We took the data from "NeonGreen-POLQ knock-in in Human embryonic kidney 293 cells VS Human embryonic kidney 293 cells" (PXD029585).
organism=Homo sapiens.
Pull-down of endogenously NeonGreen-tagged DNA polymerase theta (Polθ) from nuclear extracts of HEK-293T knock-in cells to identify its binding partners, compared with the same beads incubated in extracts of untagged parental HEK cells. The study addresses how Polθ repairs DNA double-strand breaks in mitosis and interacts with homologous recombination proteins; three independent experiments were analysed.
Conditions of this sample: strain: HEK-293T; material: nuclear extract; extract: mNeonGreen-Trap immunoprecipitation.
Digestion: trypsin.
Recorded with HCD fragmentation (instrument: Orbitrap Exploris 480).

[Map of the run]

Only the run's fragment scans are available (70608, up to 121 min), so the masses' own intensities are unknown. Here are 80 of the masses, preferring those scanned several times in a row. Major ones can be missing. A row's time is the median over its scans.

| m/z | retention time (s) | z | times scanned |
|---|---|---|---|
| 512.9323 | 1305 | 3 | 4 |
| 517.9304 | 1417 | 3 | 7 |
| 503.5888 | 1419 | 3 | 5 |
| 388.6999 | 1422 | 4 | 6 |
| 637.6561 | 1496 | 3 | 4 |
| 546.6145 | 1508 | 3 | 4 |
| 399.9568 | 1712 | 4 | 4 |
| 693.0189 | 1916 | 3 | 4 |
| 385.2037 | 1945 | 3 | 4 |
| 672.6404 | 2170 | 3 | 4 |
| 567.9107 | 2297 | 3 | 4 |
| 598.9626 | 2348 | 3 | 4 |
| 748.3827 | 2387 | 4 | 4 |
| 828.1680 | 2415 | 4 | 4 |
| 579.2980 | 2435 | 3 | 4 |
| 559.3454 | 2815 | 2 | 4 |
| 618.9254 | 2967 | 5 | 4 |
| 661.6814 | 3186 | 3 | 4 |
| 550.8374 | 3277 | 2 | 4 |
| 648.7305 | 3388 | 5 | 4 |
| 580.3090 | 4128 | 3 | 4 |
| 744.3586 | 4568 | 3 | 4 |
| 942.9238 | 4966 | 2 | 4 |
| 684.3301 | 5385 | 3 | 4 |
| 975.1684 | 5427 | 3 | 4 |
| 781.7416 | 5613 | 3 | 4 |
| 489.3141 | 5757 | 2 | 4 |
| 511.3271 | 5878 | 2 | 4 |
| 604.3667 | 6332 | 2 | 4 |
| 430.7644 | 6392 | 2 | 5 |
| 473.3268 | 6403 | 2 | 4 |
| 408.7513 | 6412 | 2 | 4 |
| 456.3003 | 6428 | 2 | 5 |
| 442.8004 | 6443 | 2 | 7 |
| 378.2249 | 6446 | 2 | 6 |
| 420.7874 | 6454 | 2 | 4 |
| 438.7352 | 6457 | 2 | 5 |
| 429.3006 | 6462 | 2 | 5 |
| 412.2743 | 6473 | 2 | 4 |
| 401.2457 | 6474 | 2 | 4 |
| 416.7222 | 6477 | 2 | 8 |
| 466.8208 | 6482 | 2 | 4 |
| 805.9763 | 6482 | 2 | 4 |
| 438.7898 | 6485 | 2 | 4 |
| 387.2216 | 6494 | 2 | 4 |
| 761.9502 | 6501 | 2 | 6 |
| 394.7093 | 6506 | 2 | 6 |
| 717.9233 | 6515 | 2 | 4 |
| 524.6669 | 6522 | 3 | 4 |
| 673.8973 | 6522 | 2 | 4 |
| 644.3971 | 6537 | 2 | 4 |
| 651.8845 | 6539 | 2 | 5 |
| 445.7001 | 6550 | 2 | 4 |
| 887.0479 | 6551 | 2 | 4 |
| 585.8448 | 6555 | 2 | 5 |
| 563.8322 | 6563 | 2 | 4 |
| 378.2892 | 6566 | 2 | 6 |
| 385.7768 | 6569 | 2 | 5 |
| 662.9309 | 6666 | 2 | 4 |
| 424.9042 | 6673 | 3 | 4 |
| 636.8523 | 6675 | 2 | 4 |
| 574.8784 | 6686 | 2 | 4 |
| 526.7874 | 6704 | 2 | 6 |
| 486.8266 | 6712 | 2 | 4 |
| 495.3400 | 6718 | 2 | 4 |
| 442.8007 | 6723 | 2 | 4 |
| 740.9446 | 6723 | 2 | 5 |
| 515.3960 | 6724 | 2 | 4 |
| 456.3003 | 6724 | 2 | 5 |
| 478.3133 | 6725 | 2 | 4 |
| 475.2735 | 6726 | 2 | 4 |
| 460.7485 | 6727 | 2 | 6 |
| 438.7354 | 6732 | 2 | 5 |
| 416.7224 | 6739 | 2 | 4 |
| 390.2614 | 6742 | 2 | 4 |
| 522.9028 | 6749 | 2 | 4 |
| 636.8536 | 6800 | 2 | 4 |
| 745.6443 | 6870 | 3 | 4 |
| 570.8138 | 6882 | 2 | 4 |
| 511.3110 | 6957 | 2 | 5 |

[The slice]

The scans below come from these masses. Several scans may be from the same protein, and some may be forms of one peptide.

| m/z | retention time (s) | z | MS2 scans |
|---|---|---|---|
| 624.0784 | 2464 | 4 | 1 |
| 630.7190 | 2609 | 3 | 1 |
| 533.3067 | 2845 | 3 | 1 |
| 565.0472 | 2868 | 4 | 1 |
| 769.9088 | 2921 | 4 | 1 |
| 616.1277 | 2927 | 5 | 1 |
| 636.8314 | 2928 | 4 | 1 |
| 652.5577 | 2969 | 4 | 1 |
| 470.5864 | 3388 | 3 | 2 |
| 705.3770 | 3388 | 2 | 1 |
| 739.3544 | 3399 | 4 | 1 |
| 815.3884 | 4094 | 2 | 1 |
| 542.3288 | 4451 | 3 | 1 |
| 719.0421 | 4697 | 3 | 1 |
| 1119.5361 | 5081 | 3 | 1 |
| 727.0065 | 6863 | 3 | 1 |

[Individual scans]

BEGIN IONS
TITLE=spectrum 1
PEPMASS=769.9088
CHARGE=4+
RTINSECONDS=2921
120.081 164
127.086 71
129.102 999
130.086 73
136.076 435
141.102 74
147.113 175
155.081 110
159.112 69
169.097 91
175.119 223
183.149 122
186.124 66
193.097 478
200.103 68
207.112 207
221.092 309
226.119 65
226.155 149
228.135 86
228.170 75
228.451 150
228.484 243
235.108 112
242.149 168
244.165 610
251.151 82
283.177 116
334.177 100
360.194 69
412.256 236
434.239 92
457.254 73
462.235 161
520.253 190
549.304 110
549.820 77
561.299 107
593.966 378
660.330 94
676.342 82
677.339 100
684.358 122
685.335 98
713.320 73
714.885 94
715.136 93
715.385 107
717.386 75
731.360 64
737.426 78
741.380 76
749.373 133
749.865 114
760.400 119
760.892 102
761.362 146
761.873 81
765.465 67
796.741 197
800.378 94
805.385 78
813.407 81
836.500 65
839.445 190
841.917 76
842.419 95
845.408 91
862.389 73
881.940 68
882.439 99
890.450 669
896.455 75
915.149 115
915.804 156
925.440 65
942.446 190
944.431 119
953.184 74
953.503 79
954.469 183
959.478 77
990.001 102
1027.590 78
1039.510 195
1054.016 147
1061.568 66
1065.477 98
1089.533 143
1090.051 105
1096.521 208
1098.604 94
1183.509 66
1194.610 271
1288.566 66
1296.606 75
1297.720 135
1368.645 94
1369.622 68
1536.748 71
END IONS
Fragment ions:
147.113  y1 +K
244.165  y2 +P
412.256  y4 +PA
731.360  y7 +GMM
845.408  y8 +N
942.446  y9 +P
1039.510  y10 +P
520.253  y10^2
1096.521  y11 +G
677.339  y13^2 +EK
749.373  y15^2 +GS
813.407  y16^2 +K
841.917  y17^2 +G
890.450  y18^2 +P
593.966  y18^3
954.469  y20^2 +GA
990.001  y21^2 +A
660.330  y21^3
1054.016  y23^2 +GA
1089.533  y24^2 +A
1194.610  y26^2 +PL
796.741  y26^3
839.445  y27^3 +K
915.149  y30^3 +GAV
714.885  y31^4 +L
221.092  b2 +GY
334.177  b3 +L
462.235  b5 +GA
561.299  b6 +V
1027.590  b11
549.820  b12^2 +A
1297.720  b15 +AGA
129.102  y1-H2O
130.086  y1-NH3
226.155  y2-H2O
925.440  y9-NH3
881.940  y18-NH3^2
717.386  b17-H2O^2
193.097  a2
434.239  a5
127.086  int PG-CO
141.102  int AP-CO
155.081  int PG
169.097  int AP
186.124  int GK
200.103  int AGA
226.119  int GAP
228.135  int GAV
228.170  int VK
242.149  int LGA
283.177  int PGK
136.076  Y immonium
715.136  y31^4 13C
715.385  y31^4 13C2
842.419  y17^2 13C
882.439  y18-NH3^2 13C
Peptide: GYLGAVKPLAGAAGAPGKGSEKGPPNGMMPAPK
ID confidence: 99%
Source protein: E3 SUMO-protein ligase CBX4 (CBX4, O00257)

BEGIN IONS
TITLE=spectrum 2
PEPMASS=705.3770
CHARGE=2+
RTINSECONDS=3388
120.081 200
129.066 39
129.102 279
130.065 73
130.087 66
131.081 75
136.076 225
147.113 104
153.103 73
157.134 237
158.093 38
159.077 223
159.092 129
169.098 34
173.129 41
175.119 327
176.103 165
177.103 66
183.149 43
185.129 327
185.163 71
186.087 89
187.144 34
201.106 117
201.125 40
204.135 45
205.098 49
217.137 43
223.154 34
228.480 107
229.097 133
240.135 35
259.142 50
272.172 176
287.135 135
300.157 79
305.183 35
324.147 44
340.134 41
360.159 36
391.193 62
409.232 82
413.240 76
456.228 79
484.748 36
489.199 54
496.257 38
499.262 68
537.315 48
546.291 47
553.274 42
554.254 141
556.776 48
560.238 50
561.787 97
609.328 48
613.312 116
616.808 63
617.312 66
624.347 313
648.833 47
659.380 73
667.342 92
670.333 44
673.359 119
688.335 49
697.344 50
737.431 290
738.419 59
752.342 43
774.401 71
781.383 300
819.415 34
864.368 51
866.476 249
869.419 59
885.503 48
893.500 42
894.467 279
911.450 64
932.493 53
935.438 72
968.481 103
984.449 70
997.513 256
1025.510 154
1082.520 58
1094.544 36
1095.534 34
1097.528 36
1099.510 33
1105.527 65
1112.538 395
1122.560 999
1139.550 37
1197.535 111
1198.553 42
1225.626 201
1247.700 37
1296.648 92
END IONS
Fragment ions:
147.113  y1 +K
537.315  y4 +AYR
624.347  y5 +S
737.431  y6 +I
866.476  y7 +E
997.513  y8 +M
499.262  y8^2
1112.538  y9 +D
556.776  y9^2
1225.626  y10 +L
613.312  y10^2
1296.648  y11 +A
648.833  y11^2
185.129  b2 +LA
413.240  b4 +LD
129.102  y1-H2O
130.087  y1-NH3
1094.544  y9-H2O
157.134  a2
300.157  int ALD
360.159  int LDM
489.199  int LDME
136.076  Y immonium
Peptide: LALDMEISAYRK
ID confidence: 99%
Source protein: Lamin-B1 (LMNB1, P20700)

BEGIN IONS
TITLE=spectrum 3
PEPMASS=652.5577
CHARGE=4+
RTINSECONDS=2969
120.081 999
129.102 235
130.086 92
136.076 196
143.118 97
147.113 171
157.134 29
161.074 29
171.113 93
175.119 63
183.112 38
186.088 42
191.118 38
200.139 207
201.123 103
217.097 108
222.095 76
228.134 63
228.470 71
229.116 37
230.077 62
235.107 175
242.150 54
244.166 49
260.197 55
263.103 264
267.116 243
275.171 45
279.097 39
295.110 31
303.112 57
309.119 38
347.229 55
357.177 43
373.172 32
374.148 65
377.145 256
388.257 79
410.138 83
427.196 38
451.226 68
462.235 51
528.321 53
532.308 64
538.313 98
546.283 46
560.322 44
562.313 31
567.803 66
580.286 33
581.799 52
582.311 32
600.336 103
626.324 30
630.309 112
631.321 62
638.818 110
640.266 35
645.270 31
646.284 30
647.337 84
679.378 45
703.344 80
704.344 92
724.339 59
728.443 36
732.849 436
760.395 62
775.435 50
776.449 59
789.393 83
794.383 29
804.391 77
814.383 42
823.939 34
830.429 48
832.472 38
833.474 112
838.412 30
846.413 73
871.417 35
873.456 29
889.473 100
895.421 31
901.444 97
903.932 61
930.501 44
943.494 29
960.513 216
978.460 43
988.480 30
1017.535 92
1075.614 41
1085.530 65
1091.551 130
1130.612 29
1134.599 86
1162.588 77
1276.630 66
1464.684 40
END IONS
Fragment ions:
147.113  y1 +K
275.171  y3 +GA
388.257  y4 +L
600.336  y6 +PD
703.344  y7 +C
804.391  y8 +T
901.444  y9 +P
451.226  y9^2
988.480  y10 +S
1085.530  y11 +P
978.460  y19^2
295.110  b2 +MY
410.138  b3 +D
129.102  y1-H2O
130.086  y1-NH3
200.139  y2-H2O
201.123  y2-NH3
267.116  a2
136.076  Y immonium
704.344  y7 13C
Peptide: MYDLQYQGGHKEAPSPTCPDLGAK via the M+1 peak
ID confidence: 99%
Source protein: E3 SUMO-protein ligase CBX4 (CBX4, O00257)

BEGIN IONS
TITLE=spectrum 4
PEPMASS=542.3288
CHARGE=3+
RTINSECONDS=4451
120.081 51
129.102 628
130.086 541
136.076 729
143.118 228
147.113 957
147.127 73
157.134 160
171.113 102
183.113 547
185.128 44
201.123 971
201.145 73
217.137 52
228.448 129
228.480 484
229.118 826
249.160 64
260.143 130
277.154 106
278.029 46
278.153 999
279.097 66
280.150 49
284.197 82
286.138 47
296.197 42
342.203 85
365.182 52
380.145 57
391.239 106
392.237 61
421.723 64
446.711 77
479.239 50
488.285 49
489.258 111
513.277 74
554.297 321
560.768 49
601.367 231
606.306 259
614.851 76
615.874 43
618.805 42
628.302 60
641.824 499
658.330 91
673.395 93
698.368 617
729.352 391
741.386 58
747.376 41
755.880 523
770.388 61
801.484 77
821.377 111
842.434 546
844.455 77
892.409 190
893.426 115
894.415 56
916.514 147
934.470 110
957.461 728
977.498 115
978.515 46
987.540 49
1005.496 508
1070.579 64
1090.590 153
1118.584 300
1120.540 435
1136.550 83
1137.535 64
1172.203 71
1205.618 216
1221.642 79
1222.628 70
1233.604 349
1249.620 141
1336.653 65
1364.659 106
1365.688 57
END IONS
Fragment ions:
147.113  y1 +K
673.395  y6
987.540  y9 +NSL
614.851  y12^2 +GLA
171.113  b2 +LG
284.197  b3 +L
129.102  y1-H2O
130.086  y1-NH3
143.118  a2
Peptide: LGLLGLANSLAIEGRK
ID confidence: 40%
Competing matches: something unlisted (60%)
Source protein: Peroxisomal multifunctional enzyme type 2 (HSD17B4, P51659), if the peptide is right

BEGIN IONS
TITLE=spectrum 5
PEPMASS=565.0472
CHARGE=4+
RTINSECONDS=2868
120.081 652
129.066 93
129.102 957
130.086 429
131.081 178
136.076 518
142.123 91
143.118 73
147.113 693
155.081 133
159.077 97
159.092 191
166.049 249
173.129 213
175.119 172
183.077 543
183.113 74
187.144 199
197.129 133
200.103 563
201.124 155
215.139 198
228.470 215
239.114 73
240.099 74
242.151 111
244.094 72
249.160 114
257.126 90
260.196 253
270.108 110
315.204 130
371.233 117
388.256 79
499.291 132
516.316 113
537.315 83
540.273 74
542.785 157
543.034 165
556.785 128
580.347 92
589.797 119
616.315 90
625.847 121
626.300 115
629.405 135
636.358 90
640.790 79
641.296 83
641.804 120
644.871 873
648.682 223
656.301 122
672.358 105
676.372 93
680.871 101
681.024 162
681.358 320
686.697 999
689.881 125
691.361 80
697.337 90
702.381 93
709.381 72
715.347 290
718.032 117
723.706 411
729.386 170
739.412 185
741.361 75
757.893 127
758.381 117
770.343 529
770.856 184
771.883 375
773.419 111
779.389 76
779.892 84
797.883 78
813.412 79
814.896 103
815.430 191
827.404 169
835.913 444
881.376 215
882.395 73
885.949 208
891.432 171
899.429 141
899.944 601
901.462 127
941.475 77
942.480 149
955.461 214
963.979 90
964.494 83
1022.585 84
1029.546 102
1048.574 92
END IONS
Fragment ions:
147.113  y1 +K
260.196  y2 +I
388.256  y3 +Q
516.316  y4 +Q
629.405  y5 +I
315.204  y5^2
580.347  y9^2
644.871  y10^2 +E
702.381  y11^2 +D
815.430  y13^2 +PE
648.682  y16^3 +GRT
1029.546  y17^2 +N
686.697  y17^3
729.386  y18^3 +Q
200.103  b2 +AQ
741.361  b13^2
814.896  b14^2 +F
129.102  y1-H2O
130.086  y1-NH3
371.233  y3-NH3
499.291  y4-NH3
636.358  y10-NH3^2
757.893  y12-H2O^2
758.381  y12-NH3^2
183.077  b2-NH3
120.081  F immonium
Peptide: AQNGRTPEDERNLFIQQIK
ID confidence: 99%
Source protein: Cyclic AMP-dependent transcription factor ATF-3 (ATF3, P18847)

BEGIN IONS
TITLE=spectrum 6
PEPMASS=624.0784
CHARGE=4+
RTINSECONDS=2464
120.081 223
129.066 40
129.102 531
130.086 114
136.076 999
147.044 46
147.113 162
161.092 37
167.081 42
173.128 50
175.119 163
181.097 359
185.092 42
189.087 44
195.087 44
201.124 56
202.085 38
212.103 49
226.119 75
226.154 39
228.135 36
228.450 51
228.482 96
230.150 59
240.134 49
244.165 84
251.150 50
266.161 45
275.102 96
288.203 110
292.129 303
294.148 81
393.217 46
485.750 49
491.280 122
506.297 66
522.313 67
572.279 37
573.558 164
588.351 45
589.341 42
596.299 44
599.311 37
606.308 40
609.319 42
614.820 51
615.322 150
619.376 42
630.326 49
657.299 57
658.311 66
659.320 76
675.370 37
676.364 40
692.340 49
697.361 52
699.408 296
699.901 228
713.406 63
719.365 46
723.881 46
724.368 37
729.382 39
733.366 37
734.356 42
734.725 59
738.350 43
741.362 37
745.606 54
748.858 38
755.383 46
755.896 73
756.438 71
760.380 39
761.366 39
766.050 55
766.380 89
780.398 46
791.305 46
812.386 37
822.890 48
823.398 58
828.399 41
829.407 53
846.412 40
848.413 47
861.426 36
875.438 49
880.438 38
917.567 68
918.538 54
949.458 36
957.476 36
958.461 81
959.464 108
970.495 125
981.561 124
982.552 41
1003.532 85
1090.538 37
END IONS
Fragment ions:
147.113  y1 +K
294.148  y2 +M(ox)
393.217  y3 +V
506.297  y4 +L
619.376  y5 +L
756.438  y6 +H
981.561  y8 +PQ
491.280  y8^2
599.311  y10^2 +SE
755.383  y13^2 +PNT
630.326  y16^3 +HKN
734.725  y19^3 +LSI
292.129  b2 +YQ
129.102  y1-H2O
130.086  y1-NH3
230.150  y2-CH4SO
275.102  b2-NH3
724.368  b6-H2O
589.341  int PQHLL
136.076  Y immonium
Peptide: YQLSIHKNPNTSEPQHLLVM(ox)K
ID confidence: 99%
Source protein: Sodium/potassium-transporting ATPase subunit alpha-1 (ATP1A1, P05023)

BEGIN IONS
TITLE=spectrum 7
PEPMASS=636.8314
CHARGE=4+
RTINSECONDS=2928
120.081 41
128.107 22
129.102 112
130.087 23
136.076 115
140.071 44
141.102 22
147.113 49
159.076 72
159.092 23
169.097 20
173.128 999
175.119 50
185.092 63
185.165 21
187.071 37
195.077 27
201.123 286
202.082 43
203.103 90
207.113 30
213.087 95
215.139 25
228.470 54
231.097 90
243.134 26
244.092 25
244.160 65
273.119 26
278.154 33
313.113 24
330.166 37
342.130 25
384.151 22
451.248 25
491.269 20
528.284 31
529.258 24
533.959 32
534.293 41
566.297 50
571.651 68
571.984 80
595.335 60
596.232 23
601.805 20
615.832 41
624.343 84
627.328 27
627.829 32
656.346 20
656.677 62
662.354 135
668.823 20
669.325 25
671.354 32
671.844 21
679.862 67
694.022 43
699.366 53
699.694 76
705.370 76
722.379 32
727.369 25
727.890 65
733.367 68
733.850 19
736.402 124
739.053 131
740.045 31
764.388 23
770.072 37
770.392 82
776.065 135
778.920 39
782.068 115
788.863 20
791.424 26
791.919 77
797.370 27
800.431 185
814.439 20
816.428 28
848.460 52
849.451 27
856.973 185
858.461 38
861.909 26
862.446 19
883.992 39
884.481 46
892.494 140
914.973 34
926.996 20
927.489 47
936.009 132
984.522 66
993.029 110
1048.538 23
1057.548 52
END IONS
Fragment ions:
175.119  y1 +R
130.087  y3^3 +RG
244.160  y4^2 +V
451.248  y7^2 +REE
566.297  y9^2 +TE
615.832  y10^2 +V
679.862  y11^2 +Q
736.402  y12^2 +L
491.269  y12^3
800.431  y13^2 +Q
533.959  y13^3
856.973  y14^2 +L
571.651  y14^3
892.494  y15^2 +A
595.335  y15^3
936.009  y16^2 +S
624.343  y16^3
993.029  y17^2 +N
662.354  y17^3
1057.548  y18^2 +E
705.370  y18^3
739.053  y19^3 +T
782.068  y20^3 +E
201.123  b2 +SL
330.166  b3 +E
727.890  y12-NH3^2
791.424  y13-H2O^2
791.919  y13-NH3^2
848.460  y14-NH3^2
926.996  y16-H2O^2
927.489  y16-NH3^2
984.522  y17-NH3^2
1048.538  y18-H2O^2
173.128  a2
159.076  int SA
202.082  int NS
203.103  int ET-CO
213.087  int ET-H2O
215.139  int LE-CO
231.097  int ET
243.134  int LE
244.092  int EN
273.119  int NSA
534.293  y13^3 13C
571.984  y14^3 13C
Peptide: SLETENSALQLQVTEREEVRGR
ID confidence: 99%
Source protein: Lamin-B1 (LMNB1, P20700)

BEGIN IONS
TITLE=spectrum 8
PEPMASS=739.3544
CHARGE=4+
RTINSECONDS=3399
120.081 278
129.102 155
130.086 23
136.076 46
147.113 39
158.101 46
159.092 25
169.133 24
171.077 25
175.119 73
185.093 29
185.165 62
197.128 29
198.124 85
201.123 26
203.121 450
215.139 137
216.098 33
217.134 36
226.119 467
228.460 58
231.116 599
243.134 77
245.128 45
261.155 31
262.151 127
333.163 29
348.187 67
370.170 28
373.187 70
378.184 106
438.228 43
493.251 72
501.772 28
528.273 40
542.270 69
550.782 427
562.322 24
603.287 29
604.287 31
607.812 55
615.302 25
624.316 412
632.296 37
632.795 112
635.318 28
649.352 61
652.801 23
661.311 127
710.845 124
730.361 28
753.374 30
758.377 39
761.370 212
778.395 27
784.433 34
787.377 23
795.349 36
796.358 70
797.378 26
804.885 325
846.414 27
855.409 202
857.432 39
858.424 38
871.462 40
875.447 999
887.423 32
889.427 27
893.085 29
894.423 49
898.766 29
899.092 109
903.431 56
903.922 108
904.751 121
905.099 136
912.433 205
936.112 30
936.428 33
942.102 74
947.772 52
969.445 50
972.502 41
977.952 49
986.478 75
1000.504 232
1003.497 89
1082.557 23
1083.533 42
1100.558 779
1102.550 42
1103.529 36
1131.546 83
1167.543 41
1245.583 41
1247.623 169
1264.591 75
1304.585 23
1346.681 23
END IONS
Fragment ions:
175.119  y1 +R
262.151  y2 +S
635.318  y5 +LME
604.287  y10^2
661.311  y11^2 +N
710.845  y12^2 +V
761.370  y13^2 +T
804.885  y14^2 +S
855.409  y15^2 +T
912.433  y16^2 +N
977.952  y17^2 +M
947.772  y25^3
243.134  b2 +LE
784.433  b7
871.462  b8 +S
1000.504  b9 +E
1131.546  b10 +M
1245.583  b11 +N
373.187  y3-H2O
1304.585  y11-NH3
652.801  y11-NH3^2
903.431  y16-H2O^2
903.922  y16-NH3^2
969.445  y17-NH3^2
215.139  a2
528.273  int REEL
Peptide: LENARLSSEMNTSTVNSAREELMESR
ID confidence: 99%
Source protein: Lamin-B1 (LMNB1, P20700)
Probably mixed in: MVFPQPESTLSNK/2 at m/z 739.37, with y1 147.113, b2 231.116, y2 261.155, y3 348.187, b3 378.184, y5 562.322, y6 649.352, y7 778.395, y8 875.447, y10 1100.558, y11 1247.623

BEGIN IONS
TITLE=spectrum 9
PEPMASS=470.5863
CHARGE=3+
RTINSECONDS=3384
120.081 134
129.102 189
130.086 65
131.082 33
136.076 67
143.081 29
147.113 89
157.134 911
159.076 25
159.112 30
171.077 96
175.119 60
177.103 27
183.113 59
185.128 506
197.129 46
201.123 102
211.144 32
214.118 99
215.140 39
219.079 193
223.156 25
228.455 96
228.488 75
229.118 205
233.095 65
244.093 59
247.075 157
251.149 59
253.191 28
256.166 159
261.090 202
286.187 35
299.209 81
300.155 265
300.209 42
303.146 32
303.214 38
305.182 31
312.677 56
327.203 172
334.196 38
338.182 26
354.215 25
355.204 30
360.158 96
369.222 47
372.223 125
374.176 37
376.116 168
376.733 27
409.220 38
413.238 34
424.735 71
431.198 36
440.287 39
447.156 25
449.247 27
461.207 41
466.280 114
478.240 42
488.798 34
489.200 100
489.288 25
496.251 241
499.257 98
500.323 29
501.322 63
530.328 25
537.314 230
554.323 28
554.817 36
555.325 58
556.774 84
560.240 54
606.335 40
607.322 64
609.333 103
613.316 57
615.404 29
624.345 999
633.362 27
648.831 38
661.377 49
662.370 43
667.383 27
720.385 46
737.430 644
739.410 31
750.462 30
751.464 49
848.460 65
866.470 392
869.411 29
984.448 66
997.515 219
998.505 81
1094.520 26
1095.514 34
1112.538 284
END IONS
The same neutral mass as scan 2, at another charge and at about the same time. Shared peaks include scan 2's y6, y7, y8, y8^2, y9, y9^2, y10^2 and y11^2.
Fragment ions:
147.113  y1 +K
303.214  y2 +R
466.280  y3 +Y
537.314  y4 +A
624.345  y5 +S
312.677  y5^2
737.430  y6 +I
369.222  y6^2
866.470  y7 +E
997.515  y8 +M
499.257  y8^2
1112.538  y9 +D
556.774  y9^2
613.316  y10^2 +L
648.831  y11^2 +A
185.128  b2 +LA
413.238  b4 +LD
129.102  y1-H2O
130.086  y1-NH3
286.187  y2-NH3
449.247  y3-NH3
606.335  y5-H2O
607.322  y5-NH3
848.460  y7-H2O
424.735  y7-H2O^2
1094.520  y9-H2O
1095.514  y9-NH3
157.134  a2
131.082  int SA-CO
159.076  int SA
183.113  int IS-H2O
201.123  int IS
219.079  int DM-CO
229.118  int LD
233.095  int ME-CO
247.075  int DM
261.090  int ME
300.155  int ALD
360.158  int LDM
374.176  int MEI
376.116  int DME
431.198  int ALDM
461.207  int MEIS
478.240  int SAYR
489.200  int LDME
136.076  Y immonium
Peptide: LALDMEISAYRK
ID confidence: 99%
Source protein: Lamin-B1 (LMNB1, P20700)

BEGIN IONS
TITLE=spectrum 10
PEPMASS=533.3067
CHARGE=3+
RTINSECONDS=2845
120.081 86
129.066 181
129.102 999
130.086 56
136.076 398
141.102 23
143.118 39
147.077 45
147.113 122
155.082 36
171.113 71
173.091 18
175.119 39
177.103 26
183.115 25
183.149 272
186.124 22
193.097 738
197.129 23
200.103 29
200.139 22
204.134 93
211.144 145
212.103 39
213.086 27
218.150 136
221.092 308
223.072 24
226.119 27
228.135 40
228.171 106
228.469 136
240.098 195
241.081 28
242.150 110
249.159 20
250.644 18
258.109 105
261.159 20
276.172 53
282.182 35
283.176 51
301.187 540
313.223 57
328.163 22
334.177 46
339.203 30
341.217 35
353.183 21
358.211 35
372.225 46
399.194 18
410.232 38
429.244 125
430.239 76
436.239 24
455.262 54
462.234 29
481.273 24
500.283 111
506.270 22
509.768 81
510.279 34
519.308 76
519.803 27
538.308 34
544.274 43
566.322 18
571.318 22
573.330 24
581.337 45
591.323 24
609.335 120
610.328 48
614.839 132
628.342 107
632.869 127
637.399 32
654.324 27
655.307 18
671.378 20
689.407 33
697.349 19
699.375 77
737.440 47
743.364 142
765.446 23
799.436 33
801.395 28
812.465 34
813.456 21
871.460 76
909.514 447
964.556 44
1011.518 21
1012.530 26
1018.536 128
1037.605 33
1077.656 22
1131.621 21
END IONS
Compared with scan 1, the neutral mass is about 1478.71 Da lighter. Recurring here: that scan's b2, b3, b5 and y1. Moved by the same mass, divided by the ion's charge: scan 1's y21^2 to 250.644 (y6^2 here), y26^2 to 455.262 (y11^2 here).
Fragment ions:
147.113  y1 +K
204.134  y2 +G
301.187  y3 +P
372.225  y4 +A
429.244  y5 +G
500.283  y6 +A
250.644  y6^2
571.318  y7 +A
628.342  y8 +G
699.375  y9 +A
812.465  y10 +L
909.514  y11 +P
455.262  y11^2
1037.605  y12 +K
519.308  y12^2
632.869  y15^2 +GAV
221.092  b2 +GY
334.177  b3 +L
462.234  b5 +GA
689.407  b7 +VK
129.102  y1-H2O
130.086  y1-NH3
186.124  y2-H2O
283.176  y3-H2O
671.378  b7-H2O
193.097  a2
129.066  int GA
143.118  int LG-CO
155.082  int PG
171.113  int LG
183.149  int PL-CO
200.103  int AGA
211.144  int PL
226.119  int GAP
228.135  int GAV
228.171  int VK
242.150  int LGA
282.182  int PLA
339.203  int PLAG
341.217  int LGAV
481.273  int PLAGAA
136.076  Y immonium
Peptide: GYLGAVKPLAGAAGAPGK
ID confidence: 99%
Source protein: E3 SUMO-protein ligase CBX4 (CBX4, O00257)
Probably mixed in: EQLPIFKAQNPDAK/3 at m/z 533.62, with y2 218.150, b2 258.109, y5 544.274, y7 743.364, y8 871.460, y9 1018.536, y10 1131.621

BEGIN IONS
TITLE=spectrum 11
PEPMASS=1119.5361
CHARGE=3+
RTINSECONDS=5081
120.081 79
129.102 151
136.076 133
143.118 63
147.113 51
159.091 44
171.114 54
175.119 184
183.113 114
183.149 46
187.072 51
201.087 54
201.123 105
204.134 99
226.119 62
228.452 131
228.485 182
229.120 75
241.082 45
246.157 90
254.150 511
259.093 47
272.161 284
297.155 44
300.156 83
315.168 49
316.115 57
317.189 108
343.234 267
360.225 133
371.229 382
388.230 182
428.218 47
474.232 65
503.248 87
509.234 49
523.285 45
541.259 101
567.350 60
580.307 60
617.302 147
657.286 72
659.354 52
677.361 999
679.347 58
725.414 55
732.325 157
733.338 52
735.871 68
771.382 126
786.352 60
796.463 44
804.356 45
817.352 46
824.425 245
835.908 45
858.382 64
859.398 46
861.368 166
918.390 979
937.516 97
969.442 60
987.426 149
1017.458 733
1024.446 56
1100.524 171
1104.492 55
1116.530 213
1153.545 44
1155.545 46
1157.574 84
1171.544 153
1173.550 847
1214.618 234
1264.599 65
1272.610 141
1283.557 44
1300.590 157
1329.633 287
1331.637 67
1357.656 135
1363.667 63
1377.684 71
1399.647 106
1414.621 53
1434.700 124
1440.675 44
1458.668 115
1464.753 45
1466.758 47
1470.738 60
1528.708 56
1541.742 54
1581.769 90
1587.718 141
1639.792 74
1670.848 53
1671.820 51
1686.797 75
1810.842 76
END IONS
Fragment ions:
175.119  y1 +R
246.157  y2 +A
317.189  y3 +A
388.230  y4 +A
503.248  y5 +D
617.302  y6 +N
732.325  y7 +D
861.368  y8 +E
918.390  y9 +G
1017.458  y10 +V
509.234  y10^2
1116.530  y11 +V
1173.550  y12 +G
1272.610  y13 +V
1329.633  y14 +G
1458.668  y15 +E
1587.718  y16 +E
1686.797  y17 +V
201.123  b2 +VT
272.161  b3 +A
371.229  b4 +V
567.350  b6 +PV
725.414  b8 +SA
796.463  b9 +A
1357.656  b14
1470.738  b15 +L
1541.742  b16 +A
1155.545  y12-H2O
1440.675  y15-H2O
1171.544  y23-NH3^2
183.113  b2-H2O
254.150  b3-H2O
343.234  a4
187.072  int AD
201.087  int AE
229.120  int EV
241.082  int EE-H2O
259.093  int EE
316.115  int EEG
541.259  int PVSAAD
Peptide: VTAVPVSAADSTEELAEVEEGVGVVGEDNDAAAR
ID confidence: 99%
Source protein: M-phase phosphoprotein 8 (MPHOSPH8, Q99549)
Probably mixed in: LGEQGGDFGYGGYLFPGYGVGK/2 at m/z 1119.54, with y1 147.113, b2 171.114, y2 204.134, b3 300.156, y4 360.225, y5 523.285, y6 580.307, b7 657.286, y7 677.361, b8 804.356, y8 824.425, y9 937.516, y12 1214.618, y13 1377.684, b14 1414.621, y14 1434.700, y15 1581.769, y18 1810.842

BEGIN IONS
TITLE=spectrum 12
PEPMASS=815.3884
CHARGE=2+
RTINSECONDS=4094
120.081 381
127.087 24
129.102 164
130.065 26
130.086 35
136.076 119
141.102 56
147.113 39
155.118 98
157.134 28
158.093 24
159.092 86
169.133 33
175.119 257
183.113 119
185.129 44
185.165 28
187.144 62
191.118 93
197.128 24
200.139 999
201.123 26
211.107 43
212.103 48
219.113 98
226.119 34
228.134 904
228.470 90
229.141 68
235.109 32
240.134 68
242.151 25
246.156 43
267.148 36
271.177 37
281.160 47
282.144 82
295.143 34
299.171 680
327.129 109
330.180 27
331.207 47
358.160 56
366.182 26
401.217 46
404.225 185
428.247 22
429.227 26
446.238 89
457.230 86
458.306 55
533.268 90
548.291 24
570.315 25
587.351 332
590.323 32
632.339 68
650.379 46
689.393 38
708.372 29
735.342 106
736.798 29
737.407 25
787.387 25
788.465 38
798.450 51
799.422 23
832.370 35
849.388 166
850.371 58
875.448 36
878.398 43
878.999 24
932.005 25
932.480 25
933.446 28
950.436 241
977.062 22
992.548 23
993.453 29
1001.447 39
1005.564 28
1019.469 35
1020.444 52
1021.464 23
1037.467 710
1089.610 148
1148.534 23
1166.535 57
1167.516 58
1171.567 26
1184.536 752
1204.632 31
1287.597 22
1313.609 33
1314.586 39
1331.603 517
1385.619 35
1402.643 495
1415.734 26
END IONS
Fragment ions:
175.119  y1 +R
246.156  y2 +A
404.225  y4 +GT
533.268  y5 +E
632.339  y6 +V
735.342  y7 +C
849.388  y8 +N
950.436  y9 +T
1037.467  y10 +S
1184.536  y11 +F
1331.603  y12 +F
1402.643  y13 +A
228.134  b2 +NI
299.171  b3 +A
446.238  b4 +F
158.093  y1-NH3
330.180  y3-NH3
1020.444  y10-NH3
1166.535  y11-H2O
1167.516  y11-NH3
1314.586  y12-NH3
1385.619  y13-NH3
211.107  b2-NH3
281.160  b3-H2O
282.144  b3-NH3
878.398  b8-NH3
200.139  a2
271.177  a3
157.134  int IA-CO
185.129  int IA
191.118  int AF-CO
219.113  int AF
235.109  int FS
267.148  int FF-CO
295.143  int FF
366.182  int AFF
120.081  F immonium
Peptide: NIAFFSTNCVEGTAR
ID confidence: 99%
Source protein: Sodium/potassium-transporting ATPase subunit alpha-1 (ATP1A1, P05023)

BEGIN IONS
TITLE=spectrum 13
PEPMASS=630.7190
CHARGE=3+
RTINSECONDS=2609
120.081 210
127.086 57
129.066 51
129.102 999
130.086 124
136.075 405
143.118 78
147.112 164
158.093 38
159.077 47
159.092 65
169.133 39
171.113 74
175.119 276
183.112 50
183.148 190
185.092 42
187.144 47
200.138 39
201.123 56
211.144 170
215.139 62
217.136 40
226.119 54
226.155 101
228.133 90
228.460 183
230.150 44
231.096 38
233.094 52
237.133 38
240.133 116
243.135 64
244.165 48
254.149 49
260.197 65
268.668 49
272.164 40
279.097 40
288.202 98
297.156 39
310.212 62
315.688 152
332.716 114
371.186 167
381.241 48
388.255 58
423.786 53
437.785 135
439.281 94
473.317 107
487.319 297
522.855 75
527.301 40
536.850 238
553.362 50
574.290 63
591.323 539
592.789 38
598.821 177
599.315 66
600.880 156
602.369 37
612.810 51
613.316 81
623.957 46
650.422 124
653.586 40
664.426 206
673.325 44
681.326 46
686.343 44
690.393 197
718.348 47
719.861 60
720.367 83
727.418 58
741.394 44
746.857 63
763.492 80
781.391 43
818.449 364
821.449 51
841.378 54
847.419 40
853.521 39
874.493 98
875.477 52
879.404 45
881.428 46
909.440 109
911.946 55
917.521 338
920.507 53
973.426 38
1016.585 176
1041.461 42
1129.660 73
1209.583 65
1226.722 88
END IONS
Fragment ions:
175.119  y1 +R
591.323  y5
690.393  y6 +V
818.449  y7 +Q
917.521  y8 +V
1016.585  y9 +V
1129.660  y10 +L
1226.722  y11 +P
439.281  b4
268.668  b5^2 +P
664.426  b6 +K
332.716  b6^2
381.241  b7^2 +P
437.785  b8^2 +L
487.319  b9^2 +V
536.850  b10^2 +V
600.880  b11^2 +Q
650.422  b12^2 +V
158.093  y1-NH3
310.212  int PLV
120.081  F immonium
Peptide: RGPKPKPLVVQVPTFAR
ID confidence: 99%
Source protein: E3 SUMO-protein ligase CBX4 (CBX4, O00257)

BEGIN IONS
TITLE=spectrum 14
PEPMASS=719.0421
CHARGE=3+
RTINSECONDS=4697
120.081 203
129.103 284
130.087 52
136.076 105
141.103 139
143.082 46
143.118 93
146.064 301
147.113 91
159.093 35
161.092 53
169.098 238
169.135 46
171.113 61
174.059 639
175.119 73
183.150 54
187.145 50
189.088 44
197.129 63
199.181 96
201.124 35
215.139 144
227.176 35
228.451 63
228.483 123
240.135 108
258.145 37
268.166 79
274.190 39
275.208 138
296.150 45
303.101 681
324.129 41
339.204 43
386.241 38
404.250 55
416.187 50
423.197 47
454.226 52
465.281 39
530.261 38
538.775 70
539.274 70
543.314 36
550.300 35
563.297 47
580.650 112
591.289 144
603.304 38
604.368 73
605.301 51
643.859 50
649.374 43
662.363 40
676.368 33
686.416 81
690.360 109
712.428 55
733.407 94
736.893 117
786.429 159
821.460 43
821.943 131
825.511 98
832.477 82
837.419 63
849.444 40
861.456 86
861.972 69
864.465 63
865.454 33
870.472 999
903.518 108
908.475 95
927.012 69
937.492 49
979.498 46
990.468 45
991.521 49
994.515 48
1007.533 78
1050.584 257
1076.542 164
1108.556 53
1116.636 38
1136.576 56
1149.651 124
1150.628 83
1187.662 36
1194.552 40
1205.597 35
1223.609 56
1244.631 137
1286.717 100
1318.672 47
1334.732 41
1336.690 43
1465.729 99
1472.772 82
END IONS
Fragment ions:
147.113  y1 +K
275.208  y2 +K
404.250  y3 +E
604.368  y5 +SI
733.407  y6 +E
832.477  y7 +V
903.518  y8 +A
1050.584  y9 +F
1149.651  y10 +V
1286.717  y11 +H
643.859  y11^2
1472.772  y13 +GE
736.893  y13^2
786.429  y14^2 +V
821.943  y15^2 +A
870.472  y16^2 +P
580.650  y16^3
927.012  y17^2 +L
174.059  b1 +(ac)-M
303.101  b2 +E
416.187  b3 +L
129.103  y1-H2O
130.087  y1-NH3
386.241  y3-H2O
146.064  a1
141.103  int PA-CO
143.118  int AV-CO
169.098  int PA
171.113  int AV
201.124  int SI
240.135  int EK-H2O
258.145  int EK
268.166  int PAV
324.129  int GEH
423.197  int VGEH
454.226  int PAVGE
591.289  int PAVGEH
120.081  F immonium
Peptide: (ac)-MELPAVGEHVFAVESIEKK
ID confidence: 99%
Source protein: E3 SUMO-protein ligase CBX4 (CBX4, O00257)

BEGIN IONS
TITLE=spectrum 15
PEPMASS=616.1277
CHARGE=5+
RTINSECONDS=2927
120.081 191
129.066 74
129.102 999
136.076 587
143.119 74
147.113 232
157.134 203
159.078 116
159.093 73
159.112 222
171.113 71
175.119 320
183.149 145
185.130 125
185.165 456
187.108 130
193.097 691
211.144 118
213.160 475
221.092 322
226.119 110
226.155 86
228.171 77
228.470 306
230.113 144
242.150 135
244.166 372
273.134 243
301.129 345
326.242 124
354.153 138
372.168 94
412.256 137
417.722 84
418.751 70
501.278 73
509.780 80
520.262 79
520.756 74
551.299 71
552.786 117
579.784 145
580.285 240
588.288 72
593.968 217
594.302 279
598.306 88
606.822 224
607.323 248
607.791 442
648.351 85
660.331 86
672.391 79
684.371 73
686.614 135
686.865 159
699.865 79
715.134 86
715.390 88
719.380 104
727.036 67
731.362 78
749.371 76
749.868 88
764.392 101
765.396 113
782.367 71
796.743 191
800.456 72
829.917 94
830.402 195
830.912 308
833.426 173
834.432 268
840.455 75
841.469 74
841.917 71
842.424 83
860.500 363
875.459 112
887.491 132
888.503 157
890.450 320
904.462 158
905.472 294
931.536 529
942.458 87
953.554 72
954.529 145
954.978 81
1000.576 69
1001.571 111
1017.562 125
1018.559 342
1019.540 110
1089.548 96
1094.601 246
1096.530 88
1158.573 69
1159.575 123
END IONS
The same neutral mass as scan 1, in a different charge state and at about the same time. Shared peaks include scan 1's y11, y15^2, y17^2, y18^2, y18^3, y21^3, y24^2 and y26^3.
Fragment ions:
147.113  y1 +K
244.166  y2 +P
412.256  y4 +PA
731.362  y7 +GMM
942.458  y9 +PN
520.262  y10^2 +P
1096.530  y11 +G
749.371  y15^2
841.917  y17^2 +GK
890.450  y18^2 +P
593.968  y18^3
660.331  y21^3 +AGA
1089.548  y24^2 +AGA
764.392  y25^3 +L
796.743  y26^3 +P
221.092  b2 +GY
129.102  y1-H2O
226.155  y2-H2O
953.554  b10-NH3
193.097  a2
226.119  int GAP
242.150  int LGA
136.076  Y immonium
594.302  y18^3 13C
749.868  y15^2 13C
842.424  y17^2 13C
Peptide: GYLGAVKPLAGAAGAPGKGSEKGPPNGMMPAPK
ID confidence: 90%
Source protein: E3 SUMO-protein ligase CBX4 (CBX4, O00257)

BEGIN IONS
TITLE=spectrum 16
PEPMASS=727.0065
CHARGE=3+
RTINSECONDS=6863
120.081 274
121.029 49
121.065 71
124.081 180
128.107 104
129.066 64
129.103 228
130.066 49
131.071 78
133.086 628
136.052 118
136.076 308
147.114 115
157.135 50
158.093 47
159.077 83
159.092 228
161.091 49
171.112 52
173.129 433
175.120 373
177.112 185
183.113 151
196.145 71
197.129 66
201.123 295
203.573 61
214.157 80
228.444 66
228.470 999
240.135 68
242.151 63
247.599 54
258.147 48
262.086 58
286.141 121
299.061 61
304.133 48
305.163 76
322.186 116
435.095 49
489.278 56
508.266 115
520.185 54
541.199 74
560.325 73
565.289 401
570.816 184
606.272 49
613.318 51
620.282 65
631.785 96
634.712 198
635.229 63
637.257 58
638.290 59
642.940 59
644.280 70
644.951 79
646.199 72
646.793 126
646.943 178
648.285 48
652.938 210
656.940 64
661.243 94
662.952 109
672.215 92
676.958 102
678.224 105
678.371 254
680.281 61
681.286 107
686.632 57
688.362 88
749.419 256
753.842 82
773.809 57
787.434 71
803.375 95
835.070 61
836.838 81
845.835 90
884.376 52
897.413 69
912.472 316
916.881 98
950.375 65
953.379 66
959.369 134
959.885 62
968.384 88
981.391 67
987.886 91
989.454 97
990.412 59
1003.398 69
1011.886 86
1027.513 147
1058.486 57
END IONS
Fragment ions: no ion series assigned
Peptide: unassigned

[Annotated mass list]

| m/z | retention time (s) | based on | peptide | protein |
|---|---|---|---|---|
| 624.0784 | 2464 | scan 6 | YQLSIHKNPNTSEPQHLLVM(ox)K | ATP1A1 |
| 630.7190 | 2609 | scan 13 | RGPKPKPLVVQVPTFAR | CBX4 |
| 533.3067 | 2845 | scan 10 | GYLGAVKPLAGAAGAPGK | CBX4 |
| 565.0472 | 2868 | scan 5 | AQNGRTPEDERNLFIQQIK | ATF3 |
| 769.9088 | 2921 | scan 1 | GYLGAVKPLAGAAGAPGKGSEKGPPNGMMPAPK | CBX4 |
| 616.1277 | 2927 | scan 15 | GYLGAVKPLAGAAGAPGKGSEKGPPNGMMPAPK | CBX4 |
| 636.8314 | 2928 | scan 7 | SLETENSALQLQVTEREEVRGR | LMNB1 |
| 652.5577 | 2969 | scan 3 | MYDLQYQGGHKEAPSPTCPDLGAK via the M+1 peak | CBX4 |
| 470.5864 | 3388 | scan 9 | LALDMEISAYRK | LMNB1 |
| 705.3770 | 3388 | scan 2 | LALDMEISAYRK | LMNB1 |
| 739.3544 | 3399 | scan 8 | LENARLSSEMNTSTVNSAREELMESR | LMNB1 |
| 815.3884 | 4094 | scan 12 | NIAFFSTNCVEGTAR | ATP1A1 |
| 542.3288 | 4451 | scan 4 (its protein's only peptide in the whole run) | LGLLGLANSLAIEGRK (only a guess) | HSD17B4, if the peptide is right (rests on one peptide) |
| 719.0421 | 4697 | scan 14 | (ac)-MELPAVGEHVFAVESIEKK | CBX4 |
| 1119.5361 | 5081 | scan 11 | VTAVPVSAADSTEELAEVEEGVGVVGEDNDAAAR | MPHOSPH8 |
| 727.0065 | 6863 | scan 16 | unassigned | - |

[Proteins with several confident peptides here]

- Scans 1, 3, 10, 13, 14 and 15: 5 peptides of E3 SUMO-protein ligase CBX4 (CBX4, O00257). These scans cover residues 1-19, 72-88, 168-191 and 206-238 of its 560 residues.
- Scans 2, 7, 8 and 9: 3 peptides of Lamin-B1 (LMNB1, P20700). These scans cover residues 52-73, 272-297 and 368-379 of its 586 residues.
- Scans 6 and 12: 2 peptides of Sodium/potassium-transporting ATPase subunit alpha-1 (ATP1A1, P05023). These scans cover residues 241-255 and 488-508 of its 1023 residues.